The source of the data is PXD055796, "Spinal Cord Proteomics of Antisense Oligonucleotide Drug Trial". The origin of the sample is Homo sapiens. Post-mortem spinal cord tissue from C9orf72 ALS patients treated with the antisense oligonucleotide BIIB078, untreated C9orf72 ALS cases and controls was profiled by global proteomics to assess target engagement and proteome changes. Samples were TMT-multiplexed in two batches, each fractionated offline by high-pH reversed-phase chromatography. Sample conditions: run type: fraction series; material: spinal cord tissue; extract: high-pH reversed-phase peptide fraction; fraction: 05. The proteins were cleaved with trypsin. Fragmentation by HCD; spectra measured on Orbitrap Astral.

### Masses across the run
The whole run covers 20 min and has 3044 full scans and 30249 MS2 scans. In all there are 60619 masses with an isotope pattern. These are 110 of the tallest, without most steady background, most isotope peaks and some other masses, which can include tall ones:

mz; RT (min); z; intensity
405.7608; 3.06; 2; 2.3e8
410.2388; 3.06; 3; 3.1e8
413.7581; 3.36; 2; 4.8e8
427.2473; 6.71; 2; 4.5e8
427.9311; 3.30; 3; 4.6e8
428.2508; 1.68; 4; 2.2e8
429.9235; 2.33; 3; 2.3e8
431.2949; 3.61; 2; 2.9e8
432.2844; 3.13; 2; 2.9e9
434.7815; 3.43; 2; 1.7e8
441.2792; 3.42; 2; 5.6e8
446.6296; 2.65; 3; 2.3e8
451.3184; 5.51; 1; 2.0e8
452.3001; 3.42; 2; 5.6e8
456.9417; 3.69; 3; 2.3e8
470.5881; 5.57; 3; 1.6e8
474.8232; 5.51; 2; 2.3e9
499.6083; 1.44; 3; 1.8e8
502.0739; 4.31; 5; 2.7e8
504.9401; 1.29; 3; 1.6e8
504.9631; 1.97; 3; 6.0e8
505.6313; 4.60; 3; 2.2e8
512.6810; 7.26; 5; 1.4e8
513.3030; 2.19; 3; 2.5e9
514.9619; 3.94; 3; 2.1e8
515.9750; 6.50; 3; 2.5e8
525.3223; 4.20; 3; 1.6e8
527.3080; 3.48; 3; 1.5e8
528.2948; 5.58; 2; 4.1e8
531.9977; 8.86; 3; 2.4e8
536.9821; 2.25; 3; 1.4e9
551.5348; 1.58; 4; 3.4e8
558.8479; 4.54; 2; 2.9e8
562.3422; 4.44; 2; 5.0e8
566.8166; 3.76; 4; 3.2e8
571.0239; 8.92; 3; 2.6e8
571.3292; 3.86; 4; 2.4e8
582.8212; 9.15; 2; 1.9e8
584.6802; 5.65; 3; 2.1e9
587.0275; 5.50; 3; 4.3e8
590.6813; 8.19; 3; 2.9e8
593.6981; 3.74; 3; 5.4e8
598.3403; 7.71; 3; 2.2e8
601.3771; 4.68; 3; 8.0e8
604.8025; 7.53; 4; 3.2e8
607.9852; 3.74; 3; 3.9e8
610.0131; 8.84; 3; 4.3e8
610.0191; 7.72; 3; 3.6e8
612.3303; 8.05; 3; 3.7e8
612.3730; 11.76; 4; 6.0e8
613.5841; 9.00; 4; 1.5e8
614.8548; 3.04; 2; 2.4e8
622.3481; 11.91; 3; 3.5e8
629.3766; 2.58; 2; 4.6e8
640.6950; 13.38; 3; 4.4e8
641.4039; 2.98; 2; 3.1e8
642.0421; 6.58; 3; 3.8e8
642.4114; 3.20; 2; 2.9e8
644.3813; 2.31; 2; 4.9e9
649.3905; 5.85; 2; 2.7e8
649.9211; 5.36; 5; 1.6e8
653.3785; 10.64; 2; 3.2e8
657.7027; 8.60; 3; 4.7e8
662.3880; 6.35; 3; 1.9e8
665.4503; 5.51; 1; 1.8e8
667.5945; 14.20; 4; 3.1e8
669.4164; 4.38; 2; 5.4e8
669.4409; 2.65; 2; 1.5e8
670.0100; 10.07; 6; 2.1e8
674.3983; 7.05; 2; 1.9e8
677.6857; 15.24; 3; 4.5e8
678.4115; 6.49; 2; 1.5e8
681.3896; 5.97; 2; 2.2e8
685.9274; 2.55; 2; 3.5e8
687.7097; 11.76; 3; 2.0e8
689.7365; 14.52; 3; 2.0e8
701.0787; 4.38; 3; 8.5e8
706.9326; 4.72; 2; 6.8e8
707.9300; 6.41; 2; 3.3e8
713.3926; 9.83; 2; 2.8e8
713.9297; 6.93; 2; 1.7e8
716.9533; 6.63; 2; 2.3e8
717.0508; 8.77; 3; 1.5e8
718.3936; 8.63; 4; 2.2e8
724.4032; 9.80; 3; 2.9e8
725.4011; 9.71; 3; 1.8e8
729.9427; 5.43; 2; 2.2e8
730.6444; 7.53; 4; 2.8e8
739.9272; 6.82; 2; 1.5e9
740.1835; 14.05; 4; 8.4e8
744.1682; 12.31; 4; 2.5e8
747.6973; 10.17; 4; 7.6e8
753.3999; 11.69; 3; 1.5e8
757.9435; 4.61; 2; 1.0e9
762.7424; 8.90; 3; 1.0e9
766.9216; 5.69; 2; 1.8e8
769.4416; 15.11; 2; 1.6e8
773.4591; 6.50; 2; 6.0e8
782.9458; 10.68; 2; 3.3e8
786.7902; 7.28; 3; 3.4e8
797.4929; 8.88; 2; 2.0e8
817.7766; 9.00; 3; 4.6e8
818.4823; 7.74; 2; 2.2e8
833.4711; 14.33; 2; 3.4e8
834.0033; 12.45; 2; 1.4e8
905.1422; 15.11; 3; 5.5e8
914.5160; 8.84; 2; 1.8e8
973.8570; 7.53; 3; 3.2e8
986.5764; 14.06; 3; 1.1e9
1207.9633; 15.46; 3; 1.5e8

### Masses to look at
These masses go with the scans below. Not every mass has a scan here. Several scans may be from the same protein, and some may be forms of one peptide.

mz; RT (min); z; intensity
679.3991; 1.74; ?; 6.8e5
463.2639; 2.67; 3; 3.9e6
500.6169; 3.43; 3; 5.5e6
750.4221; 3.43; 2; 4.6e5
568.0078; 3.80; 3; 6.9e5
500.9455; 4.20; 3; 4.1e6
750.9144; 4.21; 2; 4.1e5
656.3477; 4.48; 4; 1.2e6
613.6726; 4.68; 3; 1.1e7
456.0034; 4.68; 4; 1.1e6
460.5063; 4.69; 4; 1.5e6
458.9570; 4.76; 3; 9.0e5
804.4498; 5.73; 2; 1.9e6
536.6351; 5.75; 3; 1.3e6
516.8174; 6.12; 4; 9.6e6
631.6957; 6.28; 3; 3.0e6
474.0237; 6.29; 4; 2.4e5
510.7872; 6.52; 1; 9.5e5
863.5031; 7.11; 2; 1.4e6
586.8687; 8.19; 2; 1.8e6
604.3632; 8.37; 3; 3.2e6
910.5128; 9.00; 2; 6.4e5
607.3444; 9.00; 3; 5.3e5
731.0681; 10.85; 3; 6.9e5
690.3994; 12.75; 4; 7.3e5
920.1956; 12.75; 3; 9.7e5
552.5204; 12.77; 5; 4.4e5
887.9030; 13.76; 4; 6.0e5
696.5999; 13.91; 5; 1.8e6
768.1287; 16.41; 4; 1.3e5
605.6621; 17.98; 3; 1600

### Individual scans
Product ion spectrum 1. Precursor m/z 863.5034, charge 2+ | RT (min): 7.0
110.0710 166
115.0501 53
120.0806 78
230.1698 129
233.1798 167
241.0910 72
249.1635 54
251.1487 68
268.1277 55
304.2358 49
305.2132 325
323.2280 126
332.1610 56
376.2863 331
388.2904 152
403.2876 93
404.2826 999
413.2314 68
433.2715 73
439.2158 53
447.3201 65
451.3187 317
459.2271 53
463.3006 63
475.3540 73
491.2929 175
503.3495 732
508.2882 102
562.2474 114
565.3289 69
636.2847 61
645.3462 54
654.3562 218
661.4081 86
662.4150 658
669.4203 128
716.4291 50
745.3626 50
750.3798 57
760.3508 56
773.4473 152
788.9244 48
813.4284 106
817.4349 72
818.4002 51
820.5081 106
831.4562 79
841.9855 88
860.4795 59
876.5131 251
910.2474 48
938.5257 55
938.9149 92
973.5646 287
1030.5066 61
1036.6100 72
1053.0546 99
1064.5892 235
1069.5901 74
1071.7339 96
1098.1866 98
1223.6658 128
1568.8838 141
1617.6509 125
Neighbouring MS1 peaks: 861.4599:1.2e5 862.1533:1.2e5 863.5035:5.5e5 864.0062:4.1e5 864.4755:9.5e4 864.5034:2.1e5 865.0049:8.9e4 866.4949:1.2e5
ID: [TMTpro]-VVPSTFEPNK[TMTpro]
Assignment confidence: confident, 98%
Peaks accounted for: b_1 = 404.2826, b_2 = 503.3495, y_3 = 662.4150, a_1 = 376.2863, intact tag = 305.2132, y_1 = 451.3187, b_7 = 1064.5892, y_4-18 = 773.4473, y_8 = 1223.6658, b_4-18 = 669.4203, int PSTFE = 562.2474, imm F = 120.0806, a_2 = 475.3540, y_5 = 938.5257

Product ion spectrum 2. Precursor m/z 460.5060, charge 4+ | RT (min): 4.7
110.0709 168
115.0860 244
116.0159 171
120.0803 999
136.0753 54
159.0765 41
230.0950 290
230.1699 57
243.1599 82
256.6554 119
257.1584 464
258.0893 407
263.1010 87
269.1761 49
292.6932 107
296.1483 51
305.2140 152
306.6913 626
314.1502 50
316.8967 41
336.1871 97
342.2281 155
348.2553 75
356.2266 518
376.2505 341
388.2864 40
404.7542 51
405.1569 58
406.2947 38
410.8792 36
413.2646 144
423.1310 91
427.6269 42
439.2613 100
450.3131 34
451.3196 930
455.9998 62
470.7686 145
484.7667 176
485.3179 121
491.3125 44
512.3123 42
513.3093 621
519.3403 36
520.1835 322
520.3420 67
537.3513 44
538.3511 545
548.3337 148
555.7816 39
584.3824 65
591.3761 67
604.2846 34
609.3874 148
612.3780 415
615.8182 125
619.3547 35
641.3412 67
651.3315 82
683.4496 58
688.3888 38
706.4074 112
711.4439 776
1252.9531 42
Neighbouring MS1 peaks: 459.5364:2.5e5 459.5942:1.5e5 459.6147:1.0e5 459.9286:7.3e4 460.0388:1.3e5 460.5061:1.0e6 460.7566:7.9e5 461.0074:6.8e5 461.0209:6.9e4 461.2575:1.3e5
ID: [TMTpro]-AHVVPC[Carbamidomethyl]FDASK[TMTpro]
Assignment confidence: confident, 99%
Peaks accounted for: imm F = 120.0803, y_1 = 451.3196, b_4 = 711.4439, b_3(2+) = 306.6913, b_2 = 513.3093, y_2 = 538.3511, b_4(2+) = 356.2266, b_2(2+) = 257.1584, b_3 = 612.3780, int PC[Carbamidomethyl] = 258.0893, b_1 = 376.2505, int PC[Carbamidomethyl]FD = 520.1835, int PC[Carbamidomethyl]-28 = 230.0950, b_6(2+) = 484.7667, imm H = 110.0709, intact tag = 305.2140, y_3 = 609.3874, b_8(2+) = 615.8182, a_2 = 485.3179, y_4-18 = 706.4074, int C[Carbamidomethyl]FD = 423.1310, int FD = 263.1010, b_9(2+) = 651.3315, a_1 = 348.2553, y_3-18 = 591.3761, y_2-18 = 520.3420, a_3 = 584.3824, precursor-18(4+) = 455.9998, a_4 = 683.4496, int PC[Carbamidomethyl]F = 405.1569, b_5(2+) = 404.7542, int AS = 159.0765, y_7-18(2+) = 555.7816

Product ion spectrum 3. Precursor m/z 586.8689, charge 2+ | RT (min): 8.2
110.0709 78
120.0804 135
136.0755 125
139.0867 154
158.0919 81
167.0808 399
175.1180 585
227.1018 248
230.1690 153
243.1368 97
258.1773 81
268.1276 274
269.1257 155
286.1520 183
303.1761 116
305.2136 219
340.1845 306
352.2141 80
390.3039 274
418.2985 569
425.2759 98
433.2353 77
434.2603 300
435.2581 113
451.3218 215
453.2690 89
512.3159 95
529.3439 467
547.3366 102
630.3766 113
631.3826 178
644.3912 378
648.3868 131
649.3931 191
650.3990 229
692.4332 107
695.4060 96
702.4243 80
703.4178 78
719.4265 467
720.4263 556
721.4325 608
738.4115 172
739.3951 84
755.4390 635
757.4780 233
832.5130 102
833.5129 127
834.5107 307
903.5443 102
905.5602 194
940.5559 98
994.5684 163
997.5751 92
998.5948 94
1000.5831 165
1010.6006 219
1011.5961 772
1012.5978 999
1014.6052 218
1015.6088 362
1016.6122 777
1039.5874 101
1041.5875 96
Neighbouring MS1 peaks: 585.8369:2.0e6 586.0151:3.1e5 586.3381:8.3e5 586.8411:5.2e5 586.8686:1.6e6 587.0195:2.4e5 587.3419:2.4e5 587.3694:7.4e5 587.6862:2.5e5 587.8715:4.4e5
ID: [TMTpro]-LPELLQR
Assignment confidence: fairly confident, 95%
Peaks accounted for: y_6 = 755.4390, y_1 = 175.1180, b_1 = 418.2985, y_4 = 529.3439, b_3 = 644.3912, int PEL = 340.1845, a_1 = 390.3039, b_4 = 757.4780, intact tag = 305.2136, y_2-17 = 286.1520, y_6-17 = 738.4115, y_2 = 303.1761, y_4-17 = 512.3159, int PELL = 453.2690, y_1-17 = 158.0919

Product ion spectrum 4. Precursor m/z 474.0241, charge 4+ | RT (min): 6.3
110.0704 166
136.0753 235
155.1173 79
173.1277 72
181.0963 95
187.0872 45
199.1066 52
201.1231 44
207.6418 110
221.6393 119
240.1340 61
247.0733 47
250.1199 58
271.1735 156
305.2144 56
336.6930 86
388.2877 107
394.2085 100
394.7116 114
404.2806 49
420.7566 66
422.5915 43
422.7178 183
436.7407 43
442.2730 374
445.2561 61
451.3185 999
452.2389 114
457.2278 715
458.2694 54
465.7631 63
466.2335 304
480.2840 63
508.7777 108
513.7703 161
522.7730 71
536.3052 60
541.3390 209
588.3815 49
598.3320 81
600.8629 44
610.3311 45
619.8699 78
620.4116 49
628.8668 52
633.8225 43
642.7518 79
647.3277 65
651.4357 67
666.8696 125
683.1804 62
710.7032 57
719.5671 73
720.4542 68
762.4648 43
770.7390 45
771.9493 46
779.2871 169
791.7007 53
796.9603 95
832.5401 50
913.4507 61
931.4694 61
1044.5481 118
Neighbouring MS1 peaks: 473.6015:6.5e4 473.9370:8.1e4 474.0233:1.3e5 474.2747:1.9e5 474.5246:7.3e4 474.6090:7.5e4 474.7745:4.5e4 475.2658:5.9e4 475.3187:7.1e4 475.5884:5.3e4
ID: [TMTpro]-HVMDGSLPTSLK[TMTpro]
Assignment confidence: confident, 99%
Peaks accounted for: y_1 = 451.3185, b_6-18(2+) = 457.2278, b_1 = 442.2730, b_6(2+) = 466.2335, b_2 = 541.3390, b_5(2+) = 422.7178, imm H = 110.0704, b_7-18(2+) = 513.7703, b_2(2+) = 271.1735, b_1(2+) = 221.6393, b_7 = 1044.5481, b_4(2+) = 394.2085, int PT-18 = 181.0963, b_3(2+) = 336.6930, int SL-28 = 173.1277, b_7(2+) = 522.7730, y_3 = 651.4357, b_6-18 = 913.4507, b_6 = 931.4694, intact tag = 305.2144, int PT = 199.1066, int MD = 247.0733, int SL = 201.1231

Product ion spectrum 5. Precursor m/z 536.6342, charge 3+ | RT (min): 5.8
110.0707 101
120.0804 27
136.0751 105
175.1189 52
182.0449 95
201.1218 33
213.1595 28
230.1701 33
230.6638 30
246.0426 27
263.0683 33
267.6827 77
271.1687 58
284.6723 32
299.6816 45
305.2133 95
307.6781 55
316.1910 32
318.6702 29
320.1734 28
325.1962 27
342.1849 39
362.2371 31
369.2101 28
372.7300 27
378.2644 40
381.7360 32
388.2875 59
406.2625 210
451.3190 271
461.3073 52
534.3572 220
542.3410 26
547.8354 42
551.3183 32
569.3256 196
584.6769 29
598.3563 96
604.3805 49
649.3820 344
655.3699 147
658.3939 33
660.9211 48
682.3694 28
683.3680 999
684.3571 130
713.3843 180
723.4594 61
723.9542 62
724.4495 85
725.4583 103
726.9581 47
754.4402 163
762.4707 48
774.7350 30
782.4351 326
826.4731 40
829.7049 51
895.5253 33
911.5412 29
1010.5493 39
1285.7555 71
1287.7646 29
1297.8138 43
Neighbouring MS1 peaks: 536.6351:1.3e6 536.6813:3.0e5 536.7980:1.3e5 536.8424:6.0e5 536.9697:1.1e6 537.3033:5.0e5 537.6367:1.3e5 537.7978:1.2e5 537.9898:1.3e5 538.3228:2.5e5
ID: [TMTpro]-TYNVLDM[Oxidation]K[TMTpro]
Assignment confidence: confident, 99%
Peaks accounted for: b_3 = 683.3680, y_3-64 = 649.3820, b_4 = 782.4351, y_1 = 451.3190, y_2-64 = 534.3572, b_1 = 406.2625, b_2 = 569.3256, y_3 = 713.3843, a_4 = 754.4402, a_3 = 655.3699, imm Y = 136.0751, y_2 = 598.3563, intact tag = 305.2133, y_2-64(2+) = 267.6827, y_4-64 = 762.4707, y_2(2+) = 299.6816, y_4 = 826.4731, a_1 = 378.2644, b_6 = 1010.5493, b_5 = 895.5253, int DM[Oxidation] = 263.0683, b_2-18 = 551.3183, int VL = 213.1595

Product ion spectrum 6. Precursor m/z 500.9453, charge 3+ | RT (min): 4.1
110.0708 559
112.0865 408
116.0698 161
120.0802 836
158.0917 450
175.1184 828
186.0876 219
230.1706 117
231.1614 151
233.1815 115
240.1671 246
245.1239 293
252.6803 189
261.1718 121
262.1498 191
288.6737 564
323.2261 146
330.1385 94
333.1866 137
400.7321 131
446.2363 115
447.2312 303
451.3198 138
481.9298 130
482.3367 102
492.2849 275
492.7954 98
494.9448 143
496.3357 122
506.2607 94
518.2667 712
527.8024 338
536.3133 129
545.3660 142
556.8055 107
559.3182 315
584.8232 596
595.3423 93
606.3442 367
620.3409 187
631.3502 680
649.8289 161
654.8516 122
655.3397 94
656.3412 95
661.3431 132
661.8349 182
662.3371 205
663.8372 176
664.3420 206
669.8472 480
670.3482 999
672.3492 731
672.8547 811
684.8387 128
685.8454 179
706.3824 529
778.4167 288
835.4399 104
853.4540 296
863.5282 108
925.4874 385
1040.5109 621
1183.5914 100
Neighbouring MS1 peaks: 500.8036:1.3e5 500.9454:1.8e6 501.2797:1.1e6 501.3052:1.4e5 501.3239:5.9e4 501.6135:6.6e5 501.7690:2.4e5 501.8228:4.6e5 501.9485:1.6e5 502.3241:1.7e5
ID: [TMTpro]-RDFFLANASR
Assignment confidence: confident, 99%
Peaks accounted for: imm F = 120.0802, y_1 = 175.1184, y_5 = 518.2667, y_6 = 631.3502, y_9 = 1040.5109, b_7(2+) = 584.8232, b_2(2+) = 288.6737, b_3-17 = 706.3824, y_1-17 = 158.0917, imm R-17 = 112.0865, y_8 = 925.4874, b_6(2+) = 527.8024, b_2-17 = 559.3182, y_4 = 447.2312, b_4-17 = 853.4540, y_2-17 = 245.1239, y_7 = 778.4167, b_5(2+) = 492.2849, int AN = 186.0876, y_2 = 262.1498, b_8(2+) = 620.3409, b_1(2+) = 231.1614, precursor-18(3+) = 494.9448, y_3 = 333.1866, b_9-18(2+) = 654.8516, int FLAN = 446.2363, b_9-17(2+) = 655.3397

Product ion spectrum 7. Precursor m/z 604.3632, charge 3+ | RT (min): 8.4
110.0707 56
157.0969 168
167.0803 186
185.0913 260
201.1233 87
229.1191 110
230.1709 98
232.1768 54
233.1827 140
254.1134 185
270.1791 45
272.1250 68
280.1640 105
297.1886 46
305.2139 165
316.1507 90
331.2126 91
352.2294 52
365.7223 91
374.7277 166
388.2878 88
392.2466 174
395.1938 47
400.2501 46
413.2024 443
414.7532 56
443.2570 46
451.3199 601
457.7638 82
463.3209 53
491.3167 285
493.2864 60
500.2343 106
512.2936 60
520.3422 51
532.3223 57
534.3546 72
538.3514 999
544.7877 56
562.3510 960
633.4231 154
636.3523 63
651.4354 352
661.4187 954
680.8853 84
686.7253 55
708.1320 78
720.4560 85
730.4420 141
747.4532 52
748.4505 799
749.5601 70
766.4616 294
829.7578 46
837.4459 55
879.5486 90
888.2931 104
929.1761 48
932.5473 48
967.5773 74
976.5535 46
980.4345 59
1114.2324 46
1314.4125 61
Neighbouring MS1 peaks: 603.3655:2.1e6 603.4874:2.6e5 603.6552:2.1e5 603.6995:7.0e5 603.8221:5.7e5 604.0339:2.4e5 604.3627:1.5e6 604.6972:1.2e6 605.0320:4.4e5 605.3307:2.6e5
ID: [TMTpro]-SVAVSPSLDLSK[TMTpro]
Assignment confidence: confident, 99%
Peaks accounted for: y_2 = 538.3514, b_3 = 562.3510, b_4 = 661.4187, b_5 = 748.4505, y_1 = 451.3199, int PSLD = 413.2024, y_3 = 651.4354, y_4 = 766.4616, b_2 = 491.3167, int SP = 185.0913, int SP-18 = 167.0803, int SPS-18 = 254.1134, b_1 = 392.2466, int SP-28 = 157.0969, y_4-18(2+) = 374.7277, intact tag = 305.2139, y_3-18 = 633.4231, b_5-18 = 730.4420, int LD = 229.1191, y_5 = 879.5486, int SLD = 316.1507, int SL = 201.1233, a_5 = 720.4560, a_3 = 534.3546, int SPS = 272.1250, y_7(2+) = 532.3223, a_2 = 463.3209, y_2-18 = 520.3422, b_7 = 932.5473, int VAV = 270.1791

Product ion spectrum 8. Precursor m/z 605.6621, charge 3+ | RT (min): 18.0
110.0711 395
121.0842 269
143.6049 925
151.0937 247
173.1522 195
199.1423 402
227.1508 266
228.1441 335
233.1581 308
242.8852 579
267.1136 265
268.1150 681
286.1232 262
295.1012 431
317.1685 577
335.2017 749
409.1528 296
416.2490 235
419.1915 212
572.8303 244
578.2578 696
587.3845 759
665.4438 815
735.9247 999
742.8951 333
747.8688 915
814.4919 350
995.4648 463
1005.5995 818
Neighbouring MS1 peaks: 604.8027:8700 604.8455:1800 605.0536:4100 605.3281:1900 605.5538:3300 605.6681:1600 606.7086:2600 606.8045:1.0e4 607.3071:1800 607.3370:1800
ID: not identified

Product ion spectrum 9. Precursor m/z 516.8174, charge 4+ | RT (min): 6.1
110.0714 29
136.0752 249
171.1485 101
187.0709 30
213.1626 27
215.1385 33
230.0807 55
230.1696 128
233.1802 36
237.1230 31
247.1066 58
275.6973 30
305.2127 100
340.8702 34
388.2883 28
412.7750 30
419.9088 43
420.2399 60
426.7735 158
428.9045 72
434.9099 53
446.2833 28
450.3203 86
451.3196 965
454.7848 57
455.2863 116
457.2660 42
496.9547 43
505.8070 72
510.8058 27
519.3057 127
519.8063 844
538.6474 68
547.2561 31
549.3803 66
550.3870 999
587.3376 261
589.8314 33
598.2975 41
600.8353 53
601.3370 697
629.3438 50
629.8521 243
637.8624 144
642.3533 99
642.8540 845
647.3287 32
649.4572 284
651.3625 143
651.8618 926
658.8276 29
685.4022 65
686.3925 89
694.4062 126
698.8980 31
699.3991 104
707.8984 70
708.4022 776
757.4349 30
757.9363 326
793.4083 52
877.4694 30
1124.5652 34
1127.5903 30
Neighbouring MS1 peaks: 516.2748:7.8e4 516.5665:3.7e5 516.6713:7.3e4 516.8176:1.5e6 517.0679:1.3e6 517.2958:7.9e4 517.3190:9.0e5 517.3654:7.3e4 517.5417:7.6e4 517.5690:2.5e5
ID: [TMTpro]-DK[TMTpro]GEYTLVVK[TMTpro]
Assignment confidence: confident, 99%
Peaks accounted for: y_2 = 550.3870, y_1 = 451.3196, b_6(2+) = 651.8618, b_6-18(2+) = 642.8540, b_4(2+) = 519.8063, b_7(2+) = 708.4022, b_5(2+) = 601.3370, b_8(2+) = 757.9363, y_3 = 649.4572, imm Y = 136.0752, b_2(2+) = 426.7735, b_3(2+) = 455.2863, b_7-18(2+) = 699.3991, intact tag = 305.2127, b_1 = 420.2399, int TL = 215.1385, int GE = 187.0709, y_2(2+) = 275.6973, b_3-18(2+) = 446.2833, b_4-18(2+) = 510.8058

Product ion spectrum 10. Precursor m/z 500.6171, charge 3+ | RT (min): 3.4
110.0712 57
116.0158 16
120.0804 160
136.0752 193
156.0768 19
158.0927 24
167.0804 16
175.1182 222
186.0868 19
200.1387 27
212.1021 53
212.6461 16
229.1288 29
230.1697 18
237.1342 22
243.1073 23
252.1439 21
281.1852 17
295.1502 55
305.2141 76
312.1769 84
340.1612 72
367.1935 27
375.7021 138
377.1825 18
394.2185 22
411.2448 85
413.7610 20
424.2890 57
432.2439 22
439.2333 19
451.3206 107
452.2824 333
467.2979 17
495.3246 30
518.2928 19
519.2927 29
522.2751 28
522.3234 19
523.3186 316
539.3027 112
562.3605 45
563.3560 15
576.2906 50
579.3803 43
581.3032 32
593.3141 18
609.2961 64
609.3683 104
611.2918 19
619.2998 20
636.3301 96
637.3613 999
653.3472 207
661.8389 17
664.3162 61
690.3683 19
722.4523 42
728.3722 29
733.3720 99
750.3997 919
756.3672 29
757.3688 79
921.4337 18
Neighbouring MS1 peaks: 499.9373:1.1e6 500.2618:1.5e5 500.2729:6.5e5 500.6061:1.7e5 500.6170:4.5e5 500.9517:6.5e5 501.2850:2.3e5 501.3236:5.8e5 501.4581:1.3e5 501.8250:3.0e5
ID: [TMTpro]-FANLPNQVHR
Assignment confidence: confident, 99%
Peaks accounted for: b_3 = 637.3613, y_6 = 750.3997, b_1 = 452.2824, b_2 = 523.3186, y_1 = 175.1182, y_5 = 653.3472, imm F = 120.0804, y_6(2+) = 375.7021, y_4 = 539.3027, a_3 = 609.3683, y_6-17 = 733.3720, y_3 = 411.2448, y_2 = 312.1769, intact tag = 305.2141, int PNQ = 340.1612, a_1 = 424.2890, imm H = 110.0712, y_2-17 = 295.1502, int PN = 212.1021, int PNQVH = 576.2906, a_2 = 495.3246, y_4-17 = 522.2751, y_6-17(2+) = 367.1935, y_1-17 = 158.0927, int NQ = 243.1073, y_7(2+) = 432.2439, y_3-17 = 394.2185, int VH = 237.1342, int AN = 186.0868

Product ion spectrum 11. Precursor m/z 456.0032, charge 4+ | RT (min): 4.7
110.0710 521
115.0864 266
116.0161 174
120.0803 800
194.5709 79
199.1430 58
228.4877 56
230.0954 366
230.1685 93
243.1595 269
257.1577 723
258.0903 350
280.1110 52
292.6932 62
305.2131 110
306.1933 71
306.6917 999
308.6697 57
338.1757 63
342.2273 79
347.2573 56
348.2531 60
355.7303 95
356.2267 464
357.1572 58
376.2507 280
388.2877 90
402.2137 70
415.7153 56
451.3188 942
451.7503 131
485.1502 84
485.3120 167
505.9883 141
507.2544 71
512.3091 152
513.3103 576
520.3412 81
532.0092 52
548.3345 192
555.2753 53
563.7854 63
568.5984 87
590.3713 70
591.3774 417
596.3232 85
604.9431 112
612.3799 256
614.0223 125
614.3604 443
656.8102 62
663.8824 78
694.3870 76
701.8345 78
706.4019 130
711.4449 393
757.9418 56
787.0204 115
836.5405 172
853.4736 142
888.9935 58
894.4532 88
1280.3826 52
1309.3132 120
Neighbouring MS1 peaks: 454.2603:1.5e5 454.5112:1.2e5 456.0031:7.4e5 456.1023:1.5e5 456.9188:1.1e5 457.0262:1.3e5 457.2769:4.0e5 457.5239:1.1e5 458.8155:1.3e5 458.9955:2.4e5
Relative to scan 2, the neutral mass is about 18.01 Da lighter. The peaks in common include that scan's b_1, b_2, b_2(2+), b_3, b_3(2+), b_4, b_4(2+) and y_1. Shifted by that mass: scan 2's y_2 to 520.3412, y_3 to 591.3774.
ID: [TMTpro]-AHVVPC[Carbamidomethyl]FDAS[Dehydrated]K[TMTpro]
Assignment confidence: fairly confident, 90%
Peaks accounted for: b_3(2+) = 306.6917, y_1 = 451.3188, imm F = 120.0803, b_2(2+) = 257.1577, b_2 = 513.3103, imm H = 110.0710, b_4(2+) = 356.2267, y_3 = 591.3774, b_4 = 711.4449, int PC[Carbamidomethyl]-28 = 230.0954, int PC[Carbamidomethyl] = 258.0903, b_1 = 376.2507, b_3 = 612.3799, a_2 = 485.3120, y_5 = 853.4736, precursor-17(4+) = 451.7503, y_4 = 706.4019, intact tag = 305.2131, y_2 = 520.3412, y_6(2+) = 507.2544, a_1 = 348.2531, int VPC[Carbamidomethyl] = 357.1572, int VV = 199.1430

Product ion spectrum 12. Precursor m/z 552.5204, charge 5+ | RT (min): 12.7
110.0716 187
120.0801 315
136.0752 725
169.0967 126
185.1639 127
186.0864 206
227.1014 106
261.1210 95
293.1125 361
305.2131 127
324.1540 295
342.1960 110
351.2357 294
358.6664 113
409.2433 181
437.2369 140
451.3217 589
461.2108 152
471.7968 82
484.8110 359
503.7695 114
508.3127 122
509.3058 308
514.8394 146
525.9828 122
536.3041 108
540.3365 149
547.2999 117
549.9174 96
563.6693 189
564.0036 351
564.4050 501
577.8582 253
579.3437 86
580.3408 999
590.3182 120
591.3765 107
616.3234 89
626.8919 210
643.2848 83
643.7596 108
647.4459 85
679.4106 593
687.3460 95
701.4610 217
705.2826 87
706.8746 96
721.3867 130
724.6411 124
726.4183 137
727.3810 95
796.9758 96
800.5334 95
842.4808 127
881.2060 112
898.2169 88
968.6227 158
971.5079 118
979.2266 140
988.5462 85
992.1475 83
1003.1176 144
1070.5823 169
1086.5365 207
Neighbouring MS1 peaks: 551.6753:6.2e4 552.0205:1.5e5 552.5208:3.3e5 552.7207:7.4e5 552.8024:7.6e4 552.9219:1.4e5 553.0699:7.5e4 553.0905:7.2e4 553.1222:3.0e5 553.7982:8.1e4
ID: [TMTpro]-GFAVYEVPPELVGQPAVHLK[TMTpro]
Assignment confidence: confident, 99%
Peaks accounted for: b_3 = 580.3408, imm Y = 136.0752, b_4 = 679.4106, y_1 = 451.3217, y_2 = 564.4050, int YE = 293.1125, y_6(2+) = 484.8110, y_13(3+) isotope = 564.0036, imm F = 120.0801, b_2 = 509.3058, int PPE = 324.1540, y_3(2+) = 351.2357, y_3 = 701.4610, y_9(2+) = 626.8919, int GQ = 186.0864, y_13(3+) = 563.6693, imm H = 110.0716, b_7 = 1070.5823, y_6 = 968.6227, y_7-17(2+) = 540.3365, int PPEL = 437.2369, intact tag = 305.2131, b_5 = 842.4808, int PA = 169.0967, b_6 = 971.5079, int PE = 227.1014, y_4 = 800.5334

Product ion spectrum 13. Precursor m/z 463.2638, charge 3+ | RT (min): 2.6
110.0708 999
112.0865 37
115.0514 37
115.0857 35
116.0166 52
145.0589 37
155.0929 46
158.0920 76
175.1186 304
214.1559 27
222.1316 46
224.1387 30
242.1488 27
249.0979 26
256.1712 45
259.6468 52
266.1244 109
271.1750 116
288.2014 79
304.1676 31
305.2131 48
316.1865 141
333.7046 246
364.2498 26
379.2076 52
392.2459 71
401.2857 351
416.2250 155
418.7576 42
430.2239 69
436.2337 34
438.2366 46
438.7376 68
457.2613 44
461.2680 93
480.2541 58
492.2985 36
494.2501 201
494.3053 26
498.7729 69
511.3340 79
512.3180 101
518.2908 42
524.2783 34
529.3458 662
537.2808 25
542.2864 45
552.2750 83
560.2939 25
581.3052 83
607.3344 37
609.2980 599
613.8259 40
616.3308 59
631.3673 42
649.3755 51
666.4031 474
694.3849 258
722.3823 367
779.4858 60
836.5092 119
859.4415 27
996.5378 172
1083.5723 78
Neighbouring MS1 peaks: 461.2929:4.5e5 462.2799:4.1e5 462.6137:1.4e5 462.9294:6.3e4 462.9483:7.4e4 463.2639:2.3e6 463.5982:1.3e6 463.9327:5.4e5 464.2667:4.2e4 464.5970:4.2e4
ID: [TMTpro]-SC[Carbamidomethyl]GLHQLLR
Assignment confidence: confident, 99%
Peaks accounted for: imm H = 110.0708, y_4 = 529.3458, b_3 = 609.2980, y_5 = 666.4031, b_4 = 722.3823, y_3 = 401.2857, y_1 = 175.1186, a_4 = 694.3849, y_5(2+) = 333.7046, b_6(2+) = 494.2501, y_8 = 996.5378, y_7 = 836.5092, y_2-17 = 271.1750, int HQ = 266.1244, y_4-17 = 512.3180, a_3 = 581.3052, b_2 = 552.2750, y_2 = 288.2014, y_4-18 = 511.3340, y_1-17 = 158.0920, b_1 = 392.2459, b_5(2+) = 430.2239, y_8(2+) = 498.7729, y_6 = 779.4858, int LHQ = 379.2076, y_5-17 = 649.3755, intact tag = 305.2131, b_7-17(2+) = 542.2864, precursor-18(3+) = 457.2613, y_7(2+) = 418.7576, imm R-17 = 112.0865, b_8(2+) = 607.3344, a_2 = 524.2783, int QL = 242.1488, int QL-28 = 214.1559, b_5 = 859.4415, a_1 = 364.2498

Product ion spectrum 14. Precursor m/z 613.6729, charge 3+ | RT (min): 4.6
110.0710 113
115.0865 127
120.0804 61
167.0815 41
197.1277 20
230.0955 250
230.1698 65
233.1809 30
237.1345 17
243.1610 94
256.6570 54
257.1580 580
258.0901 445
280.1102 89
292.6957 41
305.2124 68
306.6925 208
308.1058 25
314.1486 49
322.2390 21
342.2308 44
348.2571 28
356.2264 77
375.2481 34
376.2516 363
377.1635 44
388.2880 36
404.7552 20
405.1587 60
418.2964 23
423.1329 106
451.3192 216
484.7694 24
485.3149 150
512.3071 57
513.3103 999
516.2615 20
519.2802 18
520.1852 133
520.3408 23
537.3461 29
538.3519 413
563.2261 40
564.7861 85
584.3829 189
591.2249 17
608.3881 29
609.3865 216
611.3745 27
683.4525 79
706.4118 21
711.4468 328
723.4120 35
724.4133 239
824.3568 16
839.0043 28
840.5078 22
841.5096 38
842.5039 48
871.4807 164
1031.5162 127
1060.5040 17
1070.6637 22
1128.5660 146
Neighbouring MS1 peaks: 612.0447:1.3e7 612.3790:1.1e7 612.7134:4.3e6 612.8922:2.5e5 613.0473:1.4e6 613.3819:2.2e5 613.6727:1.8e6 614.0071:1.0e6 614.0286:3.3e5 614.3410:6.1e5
Same neutral mass as scan 2, at another charge and at about the same time. The peaks in common include scan 2's b_3(2+), b_4, b_4(2+), b_5(2+), b_6(2+), y_1, y_2 and y_3.
ID: [TMTpro]-AHVVPC[Carbamidomethyl]FDASK[TMTpro]
Assignment confidence: confident, 99%
Peaks accounted for: b_2 = 513.3103, b_2(2+) = 257.1580, int PC[Carbamidomethyl] = 258.0901, y_2 = 538.3519, b_1 = 376.2516, b_4 = 711.4468, int PC[Carbamidomethyl]-28 = 230.0955, y_4 = 724.4133, y_3 = 609.3865, y_1 = 451.3192, b_3(2+) = 306.6925, a_3 = 584.3829, y_5 = 871.4807, a_2 = 485.3149, y_7 = 1128.5660, int PC[Carbamidomethyl]FD = 520.1852, y_6 = 1031.5162, imm H = 110.0710, int C[Carbamidomethyl]FD = 423.1329, int C[Carbamidomethyl]F-28 = 280.1102, y_7(2+) = 564.7861, a_4 = 683.4525, b_4(2+) = 356.2264, intact tag = 305.2124, imm F = 120.0804, int PC[Carbamidomethyl]F = 405.1587, a_1 = 348.2571, int C[Carbamidomethyl]F = 308.1058, b_6(2+) = 484.7694, y_2-18 = 520.3408, y_4-18 = 706.4118, y_6(2+) = 516.2615, int VP = 197.1277, b_5(2+) = 404.7552, int PC[Carbamidomethyl]FDA = 591.2249, int HV = 237.1345

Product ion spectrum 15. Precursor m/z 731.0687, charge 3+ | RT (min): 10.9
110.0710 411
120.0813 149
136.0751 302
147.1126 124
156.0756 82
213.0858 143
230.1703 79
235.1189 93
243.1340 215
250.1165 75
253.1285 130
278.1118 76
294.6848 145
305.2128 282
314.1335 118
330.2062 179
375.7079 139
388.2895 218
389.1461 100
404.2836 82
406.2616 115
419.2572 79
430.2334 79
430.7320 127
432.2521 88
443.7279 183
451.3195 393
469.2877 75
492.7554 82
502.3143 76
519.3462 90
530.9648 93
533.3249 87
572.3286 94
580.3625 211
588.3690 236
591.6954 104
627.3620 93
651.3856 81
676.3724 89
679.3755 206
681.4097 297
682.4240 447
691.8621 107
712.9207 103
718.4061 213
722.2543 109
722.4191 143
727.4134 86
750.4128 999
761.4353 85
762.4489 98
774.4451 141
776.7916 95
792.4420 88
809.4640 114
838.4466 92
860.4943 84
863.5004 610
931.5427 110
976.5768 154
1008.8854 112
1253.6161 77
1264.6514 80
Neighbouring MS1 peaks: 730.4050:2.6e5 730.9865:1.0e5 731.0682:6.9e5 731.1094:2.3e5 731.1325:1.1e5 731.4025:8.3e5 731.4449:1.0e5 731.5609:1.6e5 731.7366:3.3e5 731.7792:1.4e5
ID: [TMTpro]-TIC[Carbamidomethyl]AILENYQTEK[TMTpro]
Assignment confidence: confident, 99%
Peaks accounted for: b_4 = 750.4128, b_5 = 863.5004, y_1 = 451.3195, imm Y = 136.0751, y_3 = 681.4097, intact tag = 305.2128, y_2 = 580.3625, b_3 = 679.3755, b_6 = 976.5768, a_4 = 722.4191, b_1 = 406.2616, y_4 = 809.4640, b_2 = 519.3462, y_4-17 = 792.4420, a_3 = 651.3856

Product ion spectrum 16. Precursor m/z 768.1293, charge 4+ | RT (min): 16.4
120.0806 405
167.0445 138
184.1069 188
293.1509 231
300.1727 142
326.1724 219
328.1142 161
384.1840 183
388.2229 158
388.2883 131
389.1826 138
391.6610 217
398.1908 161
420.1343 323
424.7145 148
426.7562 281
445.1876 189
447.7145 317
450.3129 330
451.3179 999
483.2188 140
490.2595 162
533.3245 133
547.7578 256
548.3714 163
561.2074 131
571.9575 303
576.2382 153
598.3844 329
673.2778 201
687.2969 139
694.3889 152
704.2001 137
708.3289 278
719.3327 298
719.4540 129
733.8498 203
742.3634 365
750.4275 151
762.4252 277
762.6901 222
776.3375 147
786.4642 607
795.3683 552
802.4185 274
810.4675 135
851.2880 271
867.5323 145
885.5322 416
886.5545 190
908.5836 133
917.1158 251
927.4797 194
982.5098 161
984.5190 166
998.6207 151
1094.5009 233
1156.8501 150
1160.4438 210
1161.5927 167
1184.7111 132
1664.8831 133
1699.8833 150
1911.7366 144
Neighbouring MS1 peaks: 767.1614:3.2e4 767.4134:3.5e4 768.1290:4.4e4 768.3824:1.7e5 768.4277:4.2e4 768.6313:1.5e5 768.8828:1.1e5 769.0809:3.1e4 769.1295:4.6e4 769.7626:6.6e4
ID: [TMTpro]-EC[Carbamidomethyl]NSVEALMEC[Carbamidomethyl]C[Carbamidomethyl]VNALVTSFK[TMTpro]
Assignment confidence: fairly confident, 90%
Peaks accounted for: y_1 = 451.3179, y_4 = 786.4642, b_4 = 795.3683, y_5 = 885.5322, imm F = 120.0806, y_2 = 598.3844, int C[Carbamidomethyl]C[Carbamidomethyl]V = 420.1343, b_3 = 708.3289, b_7 = 1094.5009, int C[Carbamidomethyl]VNA = 445.1876, y_6 = 998.6207, y_5-18 = 867.5323

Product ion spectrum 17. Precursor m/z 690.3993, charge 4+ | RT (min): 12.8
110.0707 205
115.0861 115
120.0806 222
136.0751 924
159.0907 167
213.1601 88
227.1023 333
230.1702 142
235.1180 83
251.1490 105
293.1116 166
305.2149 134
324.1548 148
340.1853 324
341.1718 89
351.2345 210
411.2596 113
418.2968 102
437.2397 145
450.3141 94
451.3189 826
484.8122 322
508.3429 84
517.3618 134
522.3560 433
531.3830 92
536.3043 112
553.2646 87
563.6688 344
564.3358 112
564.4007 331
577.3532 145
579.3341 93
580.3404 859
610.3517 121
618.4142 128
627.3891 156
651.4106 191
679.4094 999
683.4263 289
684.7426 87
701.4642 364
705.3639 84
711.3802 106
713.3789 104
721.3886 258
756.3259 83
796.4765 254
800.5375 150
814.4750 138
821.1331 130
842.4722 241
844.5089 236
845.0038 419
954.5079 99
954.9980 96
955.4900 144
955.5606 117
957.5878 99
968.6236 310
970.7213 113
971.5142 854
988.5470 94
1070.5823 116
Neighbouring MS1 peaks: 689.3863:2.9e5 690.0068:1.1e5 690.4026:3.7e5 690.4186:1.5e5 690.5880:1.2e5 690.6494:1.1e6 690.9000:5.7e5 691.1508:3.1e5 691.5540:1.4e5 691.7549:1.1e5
The same neutral mass as scan 12, at another charge and at about the same time. The peaks in common include that scan's y_1, y_2, y_3, y_3(2+), y_4, y_6, y_6(2+) and y_13(3+).
ID: [TMTpro]-GFAVYEVPPELVGQPAVHLK[TMTpro]
Assignment confidence: confident, 99%
Peaks accounted for: b_4 = 679.4094, imm Y = 136.0751, b_3 = 580.3404, b_6 = 971.5142, y_1 = 451.3189, y_13(2+) = 845.0038, y_3 = 701.4642, y_13(3+) = 563.6688, int PE = 227.1023, y_2 = 564.4007, int PEL = 340.1853, y_6(2+) = 484.8122, y_6 = 968.6236, y_10(2+) = 683.4263, y_12(2+) = 796.4765, b_5 = 842.4722, imm F = 120.0806, y_3(2+) = 351.2345, imm H = 110.0707, a_4 = 651.4106, int YE = 293.1116, y_4 = 800.5375, int PPE = 324.1548, int PPEL = 437.2397, y_8(2+) = 577.3532, a_5 = 814.4750, intact tag = 305.2149, b_7 = 1070.5823, int PPELV = 536.3043, int HL = 251.1490, int LV = 213.1601

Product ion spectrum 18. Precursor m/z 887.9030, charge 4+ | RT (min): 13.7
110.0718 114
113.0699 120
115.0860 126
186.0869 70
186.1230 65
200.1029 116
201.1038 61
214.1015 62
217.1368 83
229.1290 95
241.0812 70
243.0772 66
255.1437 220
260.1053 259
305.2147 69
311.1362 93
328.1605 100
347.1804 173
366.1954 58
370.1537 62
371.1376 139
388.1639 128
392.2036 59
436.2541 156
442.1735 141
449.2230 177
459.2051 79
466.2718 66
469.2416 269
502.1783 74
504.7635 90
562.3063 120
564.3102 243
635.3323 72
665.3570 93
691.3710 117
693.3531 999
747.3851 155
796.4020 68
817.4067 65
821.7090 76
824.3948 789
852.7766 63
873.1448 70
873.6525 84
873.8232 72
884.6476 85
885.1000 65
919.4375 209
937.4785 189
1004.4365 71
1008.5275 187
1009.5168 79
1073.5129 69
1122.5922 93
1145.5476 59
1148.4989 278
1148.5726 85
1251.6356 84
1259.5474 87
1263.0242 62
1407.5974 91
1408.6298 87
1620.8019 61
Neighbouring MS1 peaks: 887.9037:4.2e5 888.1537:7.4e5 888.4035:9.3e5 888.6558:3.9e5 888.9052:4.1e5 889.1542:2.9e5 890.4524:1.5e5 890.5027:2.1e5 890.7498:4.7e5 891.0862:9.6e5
ID: [TMTpro]-MQEMIARMQAQ[Deamidated]MQMQMQGGDGDGGALGHHV
Assignment confidence: doubtful, 20%
Runners-up: [TMTpro]-MQEMIARMQAQMQ[Deamidated]MQMQGGDGDGGALGHHV, doubtful, 20%; [TMTpro]-MQEMIARMQ[Deamidated]AQMQMQMQGGDGDGGALGHHV, doubtful, 20%; [TMTpro]-MQEMIARMQAQMQMQ[Deamidated]MQGGDGDGGALGHHV, doubtful, 20%
Peaks accounted for under the best match: b_3 = 693.3531, b_4 = 824.3948, y_13 = 1148.4989, int MQ = 260.1053, b_2 = 564.3102, y_2 = 255.1437, y_10 = 919.4375, b_5 = 937.4785, b_6 = 1008.5275, y_4 = 449.2230, b_1 = 436.2541, y_8 = 747.3851, int QMQ = 388.1639, y_5 = 562.3063, int QA = 200.1029, imm H = 110.0718, a_3 = 665.3570, y_15 = 1407.5974, y_14-17 = 1259.5474, int QG = 186.0869, intact tag = 305.2147, a_4 = 796.4020, y_3 = 392.2036

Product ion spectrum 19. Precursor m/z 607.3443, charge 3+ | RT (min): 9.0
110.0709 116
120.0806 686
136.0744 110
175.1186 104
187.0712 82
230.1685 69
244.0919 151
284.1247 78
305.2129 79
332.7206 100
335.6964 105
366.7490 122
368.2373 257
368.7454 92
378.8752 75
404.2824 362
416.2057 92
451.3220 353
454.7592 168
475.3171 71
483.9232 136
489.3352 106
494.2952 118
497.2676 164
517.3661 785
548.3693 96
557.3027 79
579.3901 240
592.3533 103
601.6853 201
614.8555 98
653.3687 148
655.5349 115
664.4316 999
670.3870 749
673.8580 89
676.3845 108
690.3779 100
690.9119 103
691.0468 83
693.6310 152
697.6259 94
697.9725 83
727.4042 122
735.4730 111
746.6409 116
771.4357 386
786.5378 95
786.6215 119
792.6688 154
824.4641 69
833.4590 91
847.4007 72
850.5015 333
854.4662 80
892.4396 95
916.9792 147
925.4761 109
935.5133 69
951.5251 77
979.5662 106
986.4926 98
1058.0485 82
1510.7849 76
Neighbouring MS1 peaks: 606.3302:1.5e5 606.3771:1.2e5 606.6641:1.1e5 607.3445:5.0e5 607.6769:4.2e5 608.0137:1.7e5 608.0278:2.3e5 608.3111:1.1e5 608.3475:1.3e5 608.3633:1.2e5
ID: [TMTpro]-VLFADQATPTSPIR
Assignment confidence: confident, 99%
Peaks accounted for: b_3 = 664.4316, b_2 = 517.3661, y_6 = 670.3870, imm F = 120.0806, y_7 = 771.4357, b_1 = 404.2824, b_5 = 850.5015, int DQ = 244.0919, b_4 = 735.4730, y_6(2+) = 335.6964, y_1 = 175.1186, int AD = 187.0712, intact tag = 305.2129, y_8-18 = 824.4641

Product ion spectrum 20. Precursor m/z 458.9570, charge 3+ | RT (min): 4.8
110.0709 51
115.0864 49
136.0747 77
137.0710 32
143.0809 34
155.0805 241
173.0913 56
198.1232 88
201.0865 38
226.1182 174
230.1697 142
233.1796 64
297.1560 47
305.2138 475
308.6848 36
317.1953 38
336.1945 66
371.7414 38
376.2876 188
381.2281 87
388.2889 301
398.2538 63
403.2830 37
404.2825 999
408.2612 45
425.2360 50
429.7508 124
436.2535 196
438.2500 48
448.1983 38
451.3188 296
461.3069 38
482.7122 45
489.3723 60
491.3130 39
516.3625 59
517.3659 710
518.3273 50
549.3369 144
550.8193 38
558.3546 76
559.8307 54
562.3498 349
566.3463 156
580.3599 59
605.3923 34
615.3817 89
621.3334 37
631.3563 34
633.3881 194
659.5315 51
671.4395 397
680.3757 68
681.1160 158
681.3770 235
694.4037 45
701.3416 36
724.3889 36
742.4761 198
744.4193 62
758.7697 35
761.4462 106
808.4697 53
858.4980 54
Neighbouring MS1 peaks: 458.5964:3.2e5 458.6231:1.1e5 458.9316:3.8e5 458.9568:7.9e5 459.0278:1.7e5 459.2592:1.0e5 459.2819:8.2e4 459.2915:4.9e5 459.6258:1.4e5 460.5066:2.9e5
ID: [TMTpro]-VIPGAAE[Dehydrated]K[TMTpro]
Assignment confidence: leaning, 65%
Peaks accounted for: b_1 = 404.2825, b_2 = 517.3659, intact tag = 305.2138, b_4 = 671.4395, y_2 = 562.3498, y_1 = 451.3188, int PG = 155.0805, b_5 = 742.4761, y_3 = 633.3881, a_1 = 376.2876, int PGA = 226.1182, y_6(2+) = 429.7508, y_5 = 761.4462, y_3-18 = 615.3817, y_5(2+) = 381.2281, y_5-17 = 744.4193, a_2 = 489.3723, y_6 = 858.4980, int AA-28 = 115.0864, int PGAA = 297.1560, y_3(2+) = 317.1953, y_3-17(2+) = 308.6848, int AA = 143.0809

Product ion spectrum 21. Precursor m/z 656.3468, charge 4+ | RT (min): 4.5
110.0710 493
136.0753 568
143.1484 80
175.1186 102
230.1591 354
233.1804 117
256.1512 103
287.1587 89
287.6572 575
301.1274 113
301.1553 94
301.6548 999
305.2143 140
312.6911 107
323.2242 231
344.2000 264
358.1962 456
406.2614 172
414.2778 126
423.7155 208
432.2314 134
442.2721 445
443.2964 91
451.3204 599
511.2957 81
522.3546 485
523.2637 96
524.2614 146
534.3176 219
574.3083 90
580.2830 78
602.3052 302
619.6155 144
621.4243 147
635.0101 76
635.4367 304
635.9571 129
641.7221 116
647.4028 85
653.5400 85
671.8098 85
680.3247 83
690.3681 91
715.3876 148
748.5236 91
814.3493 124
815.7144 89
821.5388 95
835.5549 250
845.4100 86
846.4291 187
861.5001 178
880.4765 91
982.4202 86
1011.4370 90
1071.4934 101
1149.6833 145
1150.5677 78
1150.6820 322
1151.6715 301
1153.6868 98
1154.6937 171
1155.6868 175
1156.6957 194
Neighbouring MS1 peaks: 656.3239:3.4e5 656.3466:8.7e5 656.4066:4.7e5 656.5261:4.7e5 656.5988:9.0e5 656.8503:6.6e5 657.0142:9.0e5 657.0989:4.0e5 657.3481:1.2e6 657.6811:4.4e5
ID: [TMTpro]-HC[Carbamidomethyl]IMQANAEYHQSILAK[TMTpro]
Assignment confidence: confident, 99%
Peaks accounted for: b_2(2+) = 301.6548, y_1 = 451.3204, imm Y = 136.0753, imm H = 110.0710, y_2 = 522.3546, b_3(2+) = 358.1962, b_1 = 442.2721, y_3 = 635.4367, b_2 = 602.3052, y_5 = 835.5549, b_4(2+) = 423.7155, b_4 = 846.4291, b_3 = 715.3876, intact tag = 305.2143, a_1 = 414.2778, int YH = 301.1274, b_6(2+) = 523.2637, y_13-17(2+) = 880.4765, y_4 = 748.5236, a_2 = 574.3083, b_9-17(2+) = 671.8098, b_9(2+) = 680.3247, b_7(2+) = 580.2830

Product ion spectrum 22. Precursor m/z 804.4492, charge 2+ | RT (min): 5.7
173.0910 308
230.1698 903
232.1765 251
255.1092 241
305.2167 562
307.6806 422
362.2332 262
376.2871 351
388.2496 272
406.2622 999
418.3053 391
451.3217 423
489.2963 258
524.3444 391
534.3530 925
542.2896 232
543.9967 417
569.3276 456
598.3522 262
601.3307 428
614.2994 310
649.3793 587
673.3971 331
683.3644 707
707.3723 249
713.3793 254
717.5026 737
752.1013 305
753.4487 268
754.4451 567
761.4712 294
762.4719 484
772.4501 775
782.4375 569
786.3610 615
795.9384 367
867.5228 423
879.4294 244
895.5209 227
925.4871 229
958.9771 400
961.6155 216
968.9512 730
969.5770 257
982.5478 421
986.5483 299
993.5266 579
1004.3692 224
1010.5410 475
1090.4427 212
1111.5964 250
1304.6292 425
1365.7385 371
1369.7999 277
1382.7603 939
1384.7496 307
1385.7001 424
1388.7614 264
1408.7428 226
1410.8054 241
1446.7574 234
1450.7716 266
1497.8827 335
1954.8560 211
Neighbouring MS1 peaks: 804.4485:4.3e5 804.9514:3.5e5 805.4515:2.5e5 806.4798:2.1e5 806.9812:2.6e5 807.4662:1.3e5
Same neutral mass as scan 5, at another charge and at about the same time. The peaks in common include that scan's b_2, b_3, b_4, b_5, b_6, y_1, y_2 and y_3.
ID: [TMTpro]-TYNVLDM[Oxidation]K[TMTpro]
Assignment confidence: confident, 99%
Peaks accounted for: b_1 = 406.2622, y_2-64 = 534.3530, precursor-64(2+) = 772.4501, b_3 = 683.3644, y_3-64 = 649.3793, b_6-17 = 993.5266, b_4 = 782.4375, a_4 = 754.4451, intact tag = 305.2167, y_4-64 = 762.4719, b_6 = 1010.5410, b_2 = 569.3276, a_5 = 867.5228, y_1 = 451.3217, a_6 = 982.5478, precursor-17(2+) = 795.9384, y_2 = 598.3522, y_3 = 713.3793, b_5 = 895.5209

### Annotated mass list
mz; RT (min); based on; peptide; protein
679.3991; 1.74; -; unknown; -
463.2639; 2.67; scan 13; [TMTpro]-SC[Carbamidomethyl]GLHQLLR; C4A (or a close relative)
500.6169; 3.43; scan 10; [TMTpro]-FANLPNQVHR; SEPTIN2
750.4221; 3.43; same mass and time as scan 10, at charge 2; [TMTpro]-FANLPNQVHR; SEPTIN2
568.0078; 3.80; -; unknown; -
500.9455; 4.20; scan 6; [TMTpro]-RDFFLANASR; CAPN1
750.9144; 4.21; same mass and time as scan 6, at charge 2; [TMTpro]-RDFFLANASR; CAPN1
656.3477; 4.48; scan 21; [TMTpro]-HC[Carbamidomethyl]IMQANAEYHQSILAK[TMTpro]; PDCD6IP
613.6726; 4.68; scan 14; [TMTpro]-AHVVPC[Carbamidomethyl]FDASK[TMTpro]; FLNA
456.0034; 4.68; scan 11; [TMTpro]-AHVVPC[Carbamidomethyl]FDAS[Dehydrated]K[TMTpro]; FLNA
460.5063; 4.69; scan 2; [TMTpro]-AHVVPC[Carbamidomethyl]FDASK[TMTpro]; FLNA
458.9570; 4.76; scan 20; [TMTpro]-VIPGAAE[Dehydrated]K[TMTpro] (uncertain); SEPTIN2, if the peptide is right
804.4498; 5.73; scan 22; [TMTpro]-TYNVLDM[Oxidation]K[TMTpro]; C4A (or a close relative)
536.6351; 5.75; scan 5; [TMTpro]-TYNVLDM[Oxidation]K[TMTpro]; C4A (or a close relative)
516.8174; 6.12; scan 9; [TMTpro]-DK[TMTpro]GEYTLVVK[TMTpro]; FLNA
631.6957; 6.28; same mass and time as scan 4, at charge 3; [TMTpro]-HVMDGSLPTSLK[TMTpro]; HUWE1
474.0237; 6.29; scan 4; [TMTpro]-HVMDGSLPTSLK[TMTpro]; HUWE1
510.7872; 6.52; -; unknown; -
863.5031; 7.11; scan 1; [TMTpro]-VVPSTFEPNK[TMTpro]; CAPN1
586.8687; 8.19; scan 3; [TMTpro]-LPELLQR; PDCD6IP
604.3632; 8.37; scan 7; [TMTpro]-SVAVSPSLDLSK[TMTpro]; FLNA
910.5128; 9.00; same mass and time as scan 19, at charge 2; [TMTpro]-VLFADQATPTSPIR; FLNA
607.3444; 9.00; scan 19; [TMTpro]-VLFADQATPTSPIR; FLNA
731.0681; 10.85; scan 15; [TMTpro]-TIC[Carbamidomethyl]AILENYQTEK[TMTpro]; SARS1
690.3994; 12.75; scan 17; [TMTpro]-GFAVYEVPPELVGQPAVHLK[TMTpro]; CAPN1
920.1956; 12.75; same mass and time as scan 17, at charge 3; [TMTpro]-GFAVYEVPPELVGQPAVHLK[TMTpro]; CAPN1
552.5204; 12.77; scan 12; [TMTpro]-GFAVYEVPPELVGQPAVHLK[TMTpro]; CAPN1
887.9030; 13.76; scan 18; [TMTpro]-MQEMIARMQAQ[Deamidated]MQMQMQGGDGDGGALGHHV (uncertain); SEPTIN2
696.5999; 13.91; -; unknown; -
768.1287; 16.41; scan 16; [TMTpro]-EC[Carbamidomethyl]NSVEALMEC[Carbamidomethyl]C[Carbamidomethyl]VNALVTSFK[TMTpro]; CUL5
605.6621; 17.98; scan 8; unknown; -

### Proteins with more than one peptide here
- Scans 1, 6, 12 and 17: 3 peptides of Calpain-1 catalytic subunit (CAPN1, P07384). These scans cover residues 442-471 and 496-505 of its 714 residues.
- Scans 2, 7, 9, 11, 14 and 19: 4 peptides of Filamin-A (FLNA, P21333). These scans cover residues 850-863, 962-973, 1152-1162 and 2622-2631 of its 2647 residues.
- Scans 3 and 21: 2 peptides of Programmed cell death 6-interacting protein (PDCD6IP, Q8WUM4). These scans cover residues 249-265 and 440-446 of its 868 residues.
- Scans 5, 13 and 22: 2 peptides of Complement C4-A (C4A, P0C0L4). These scans cover residues 96-104 and 1383-1390 of its 1744 residues. Each could also come from a close relative.
- Scans 10 and 18: 2 peptides of Septin-2 (SEPTIN2, Q15019). These scans cover residues 20-29 and 332-361 of its 361 residues. Scan 20 may belong here too.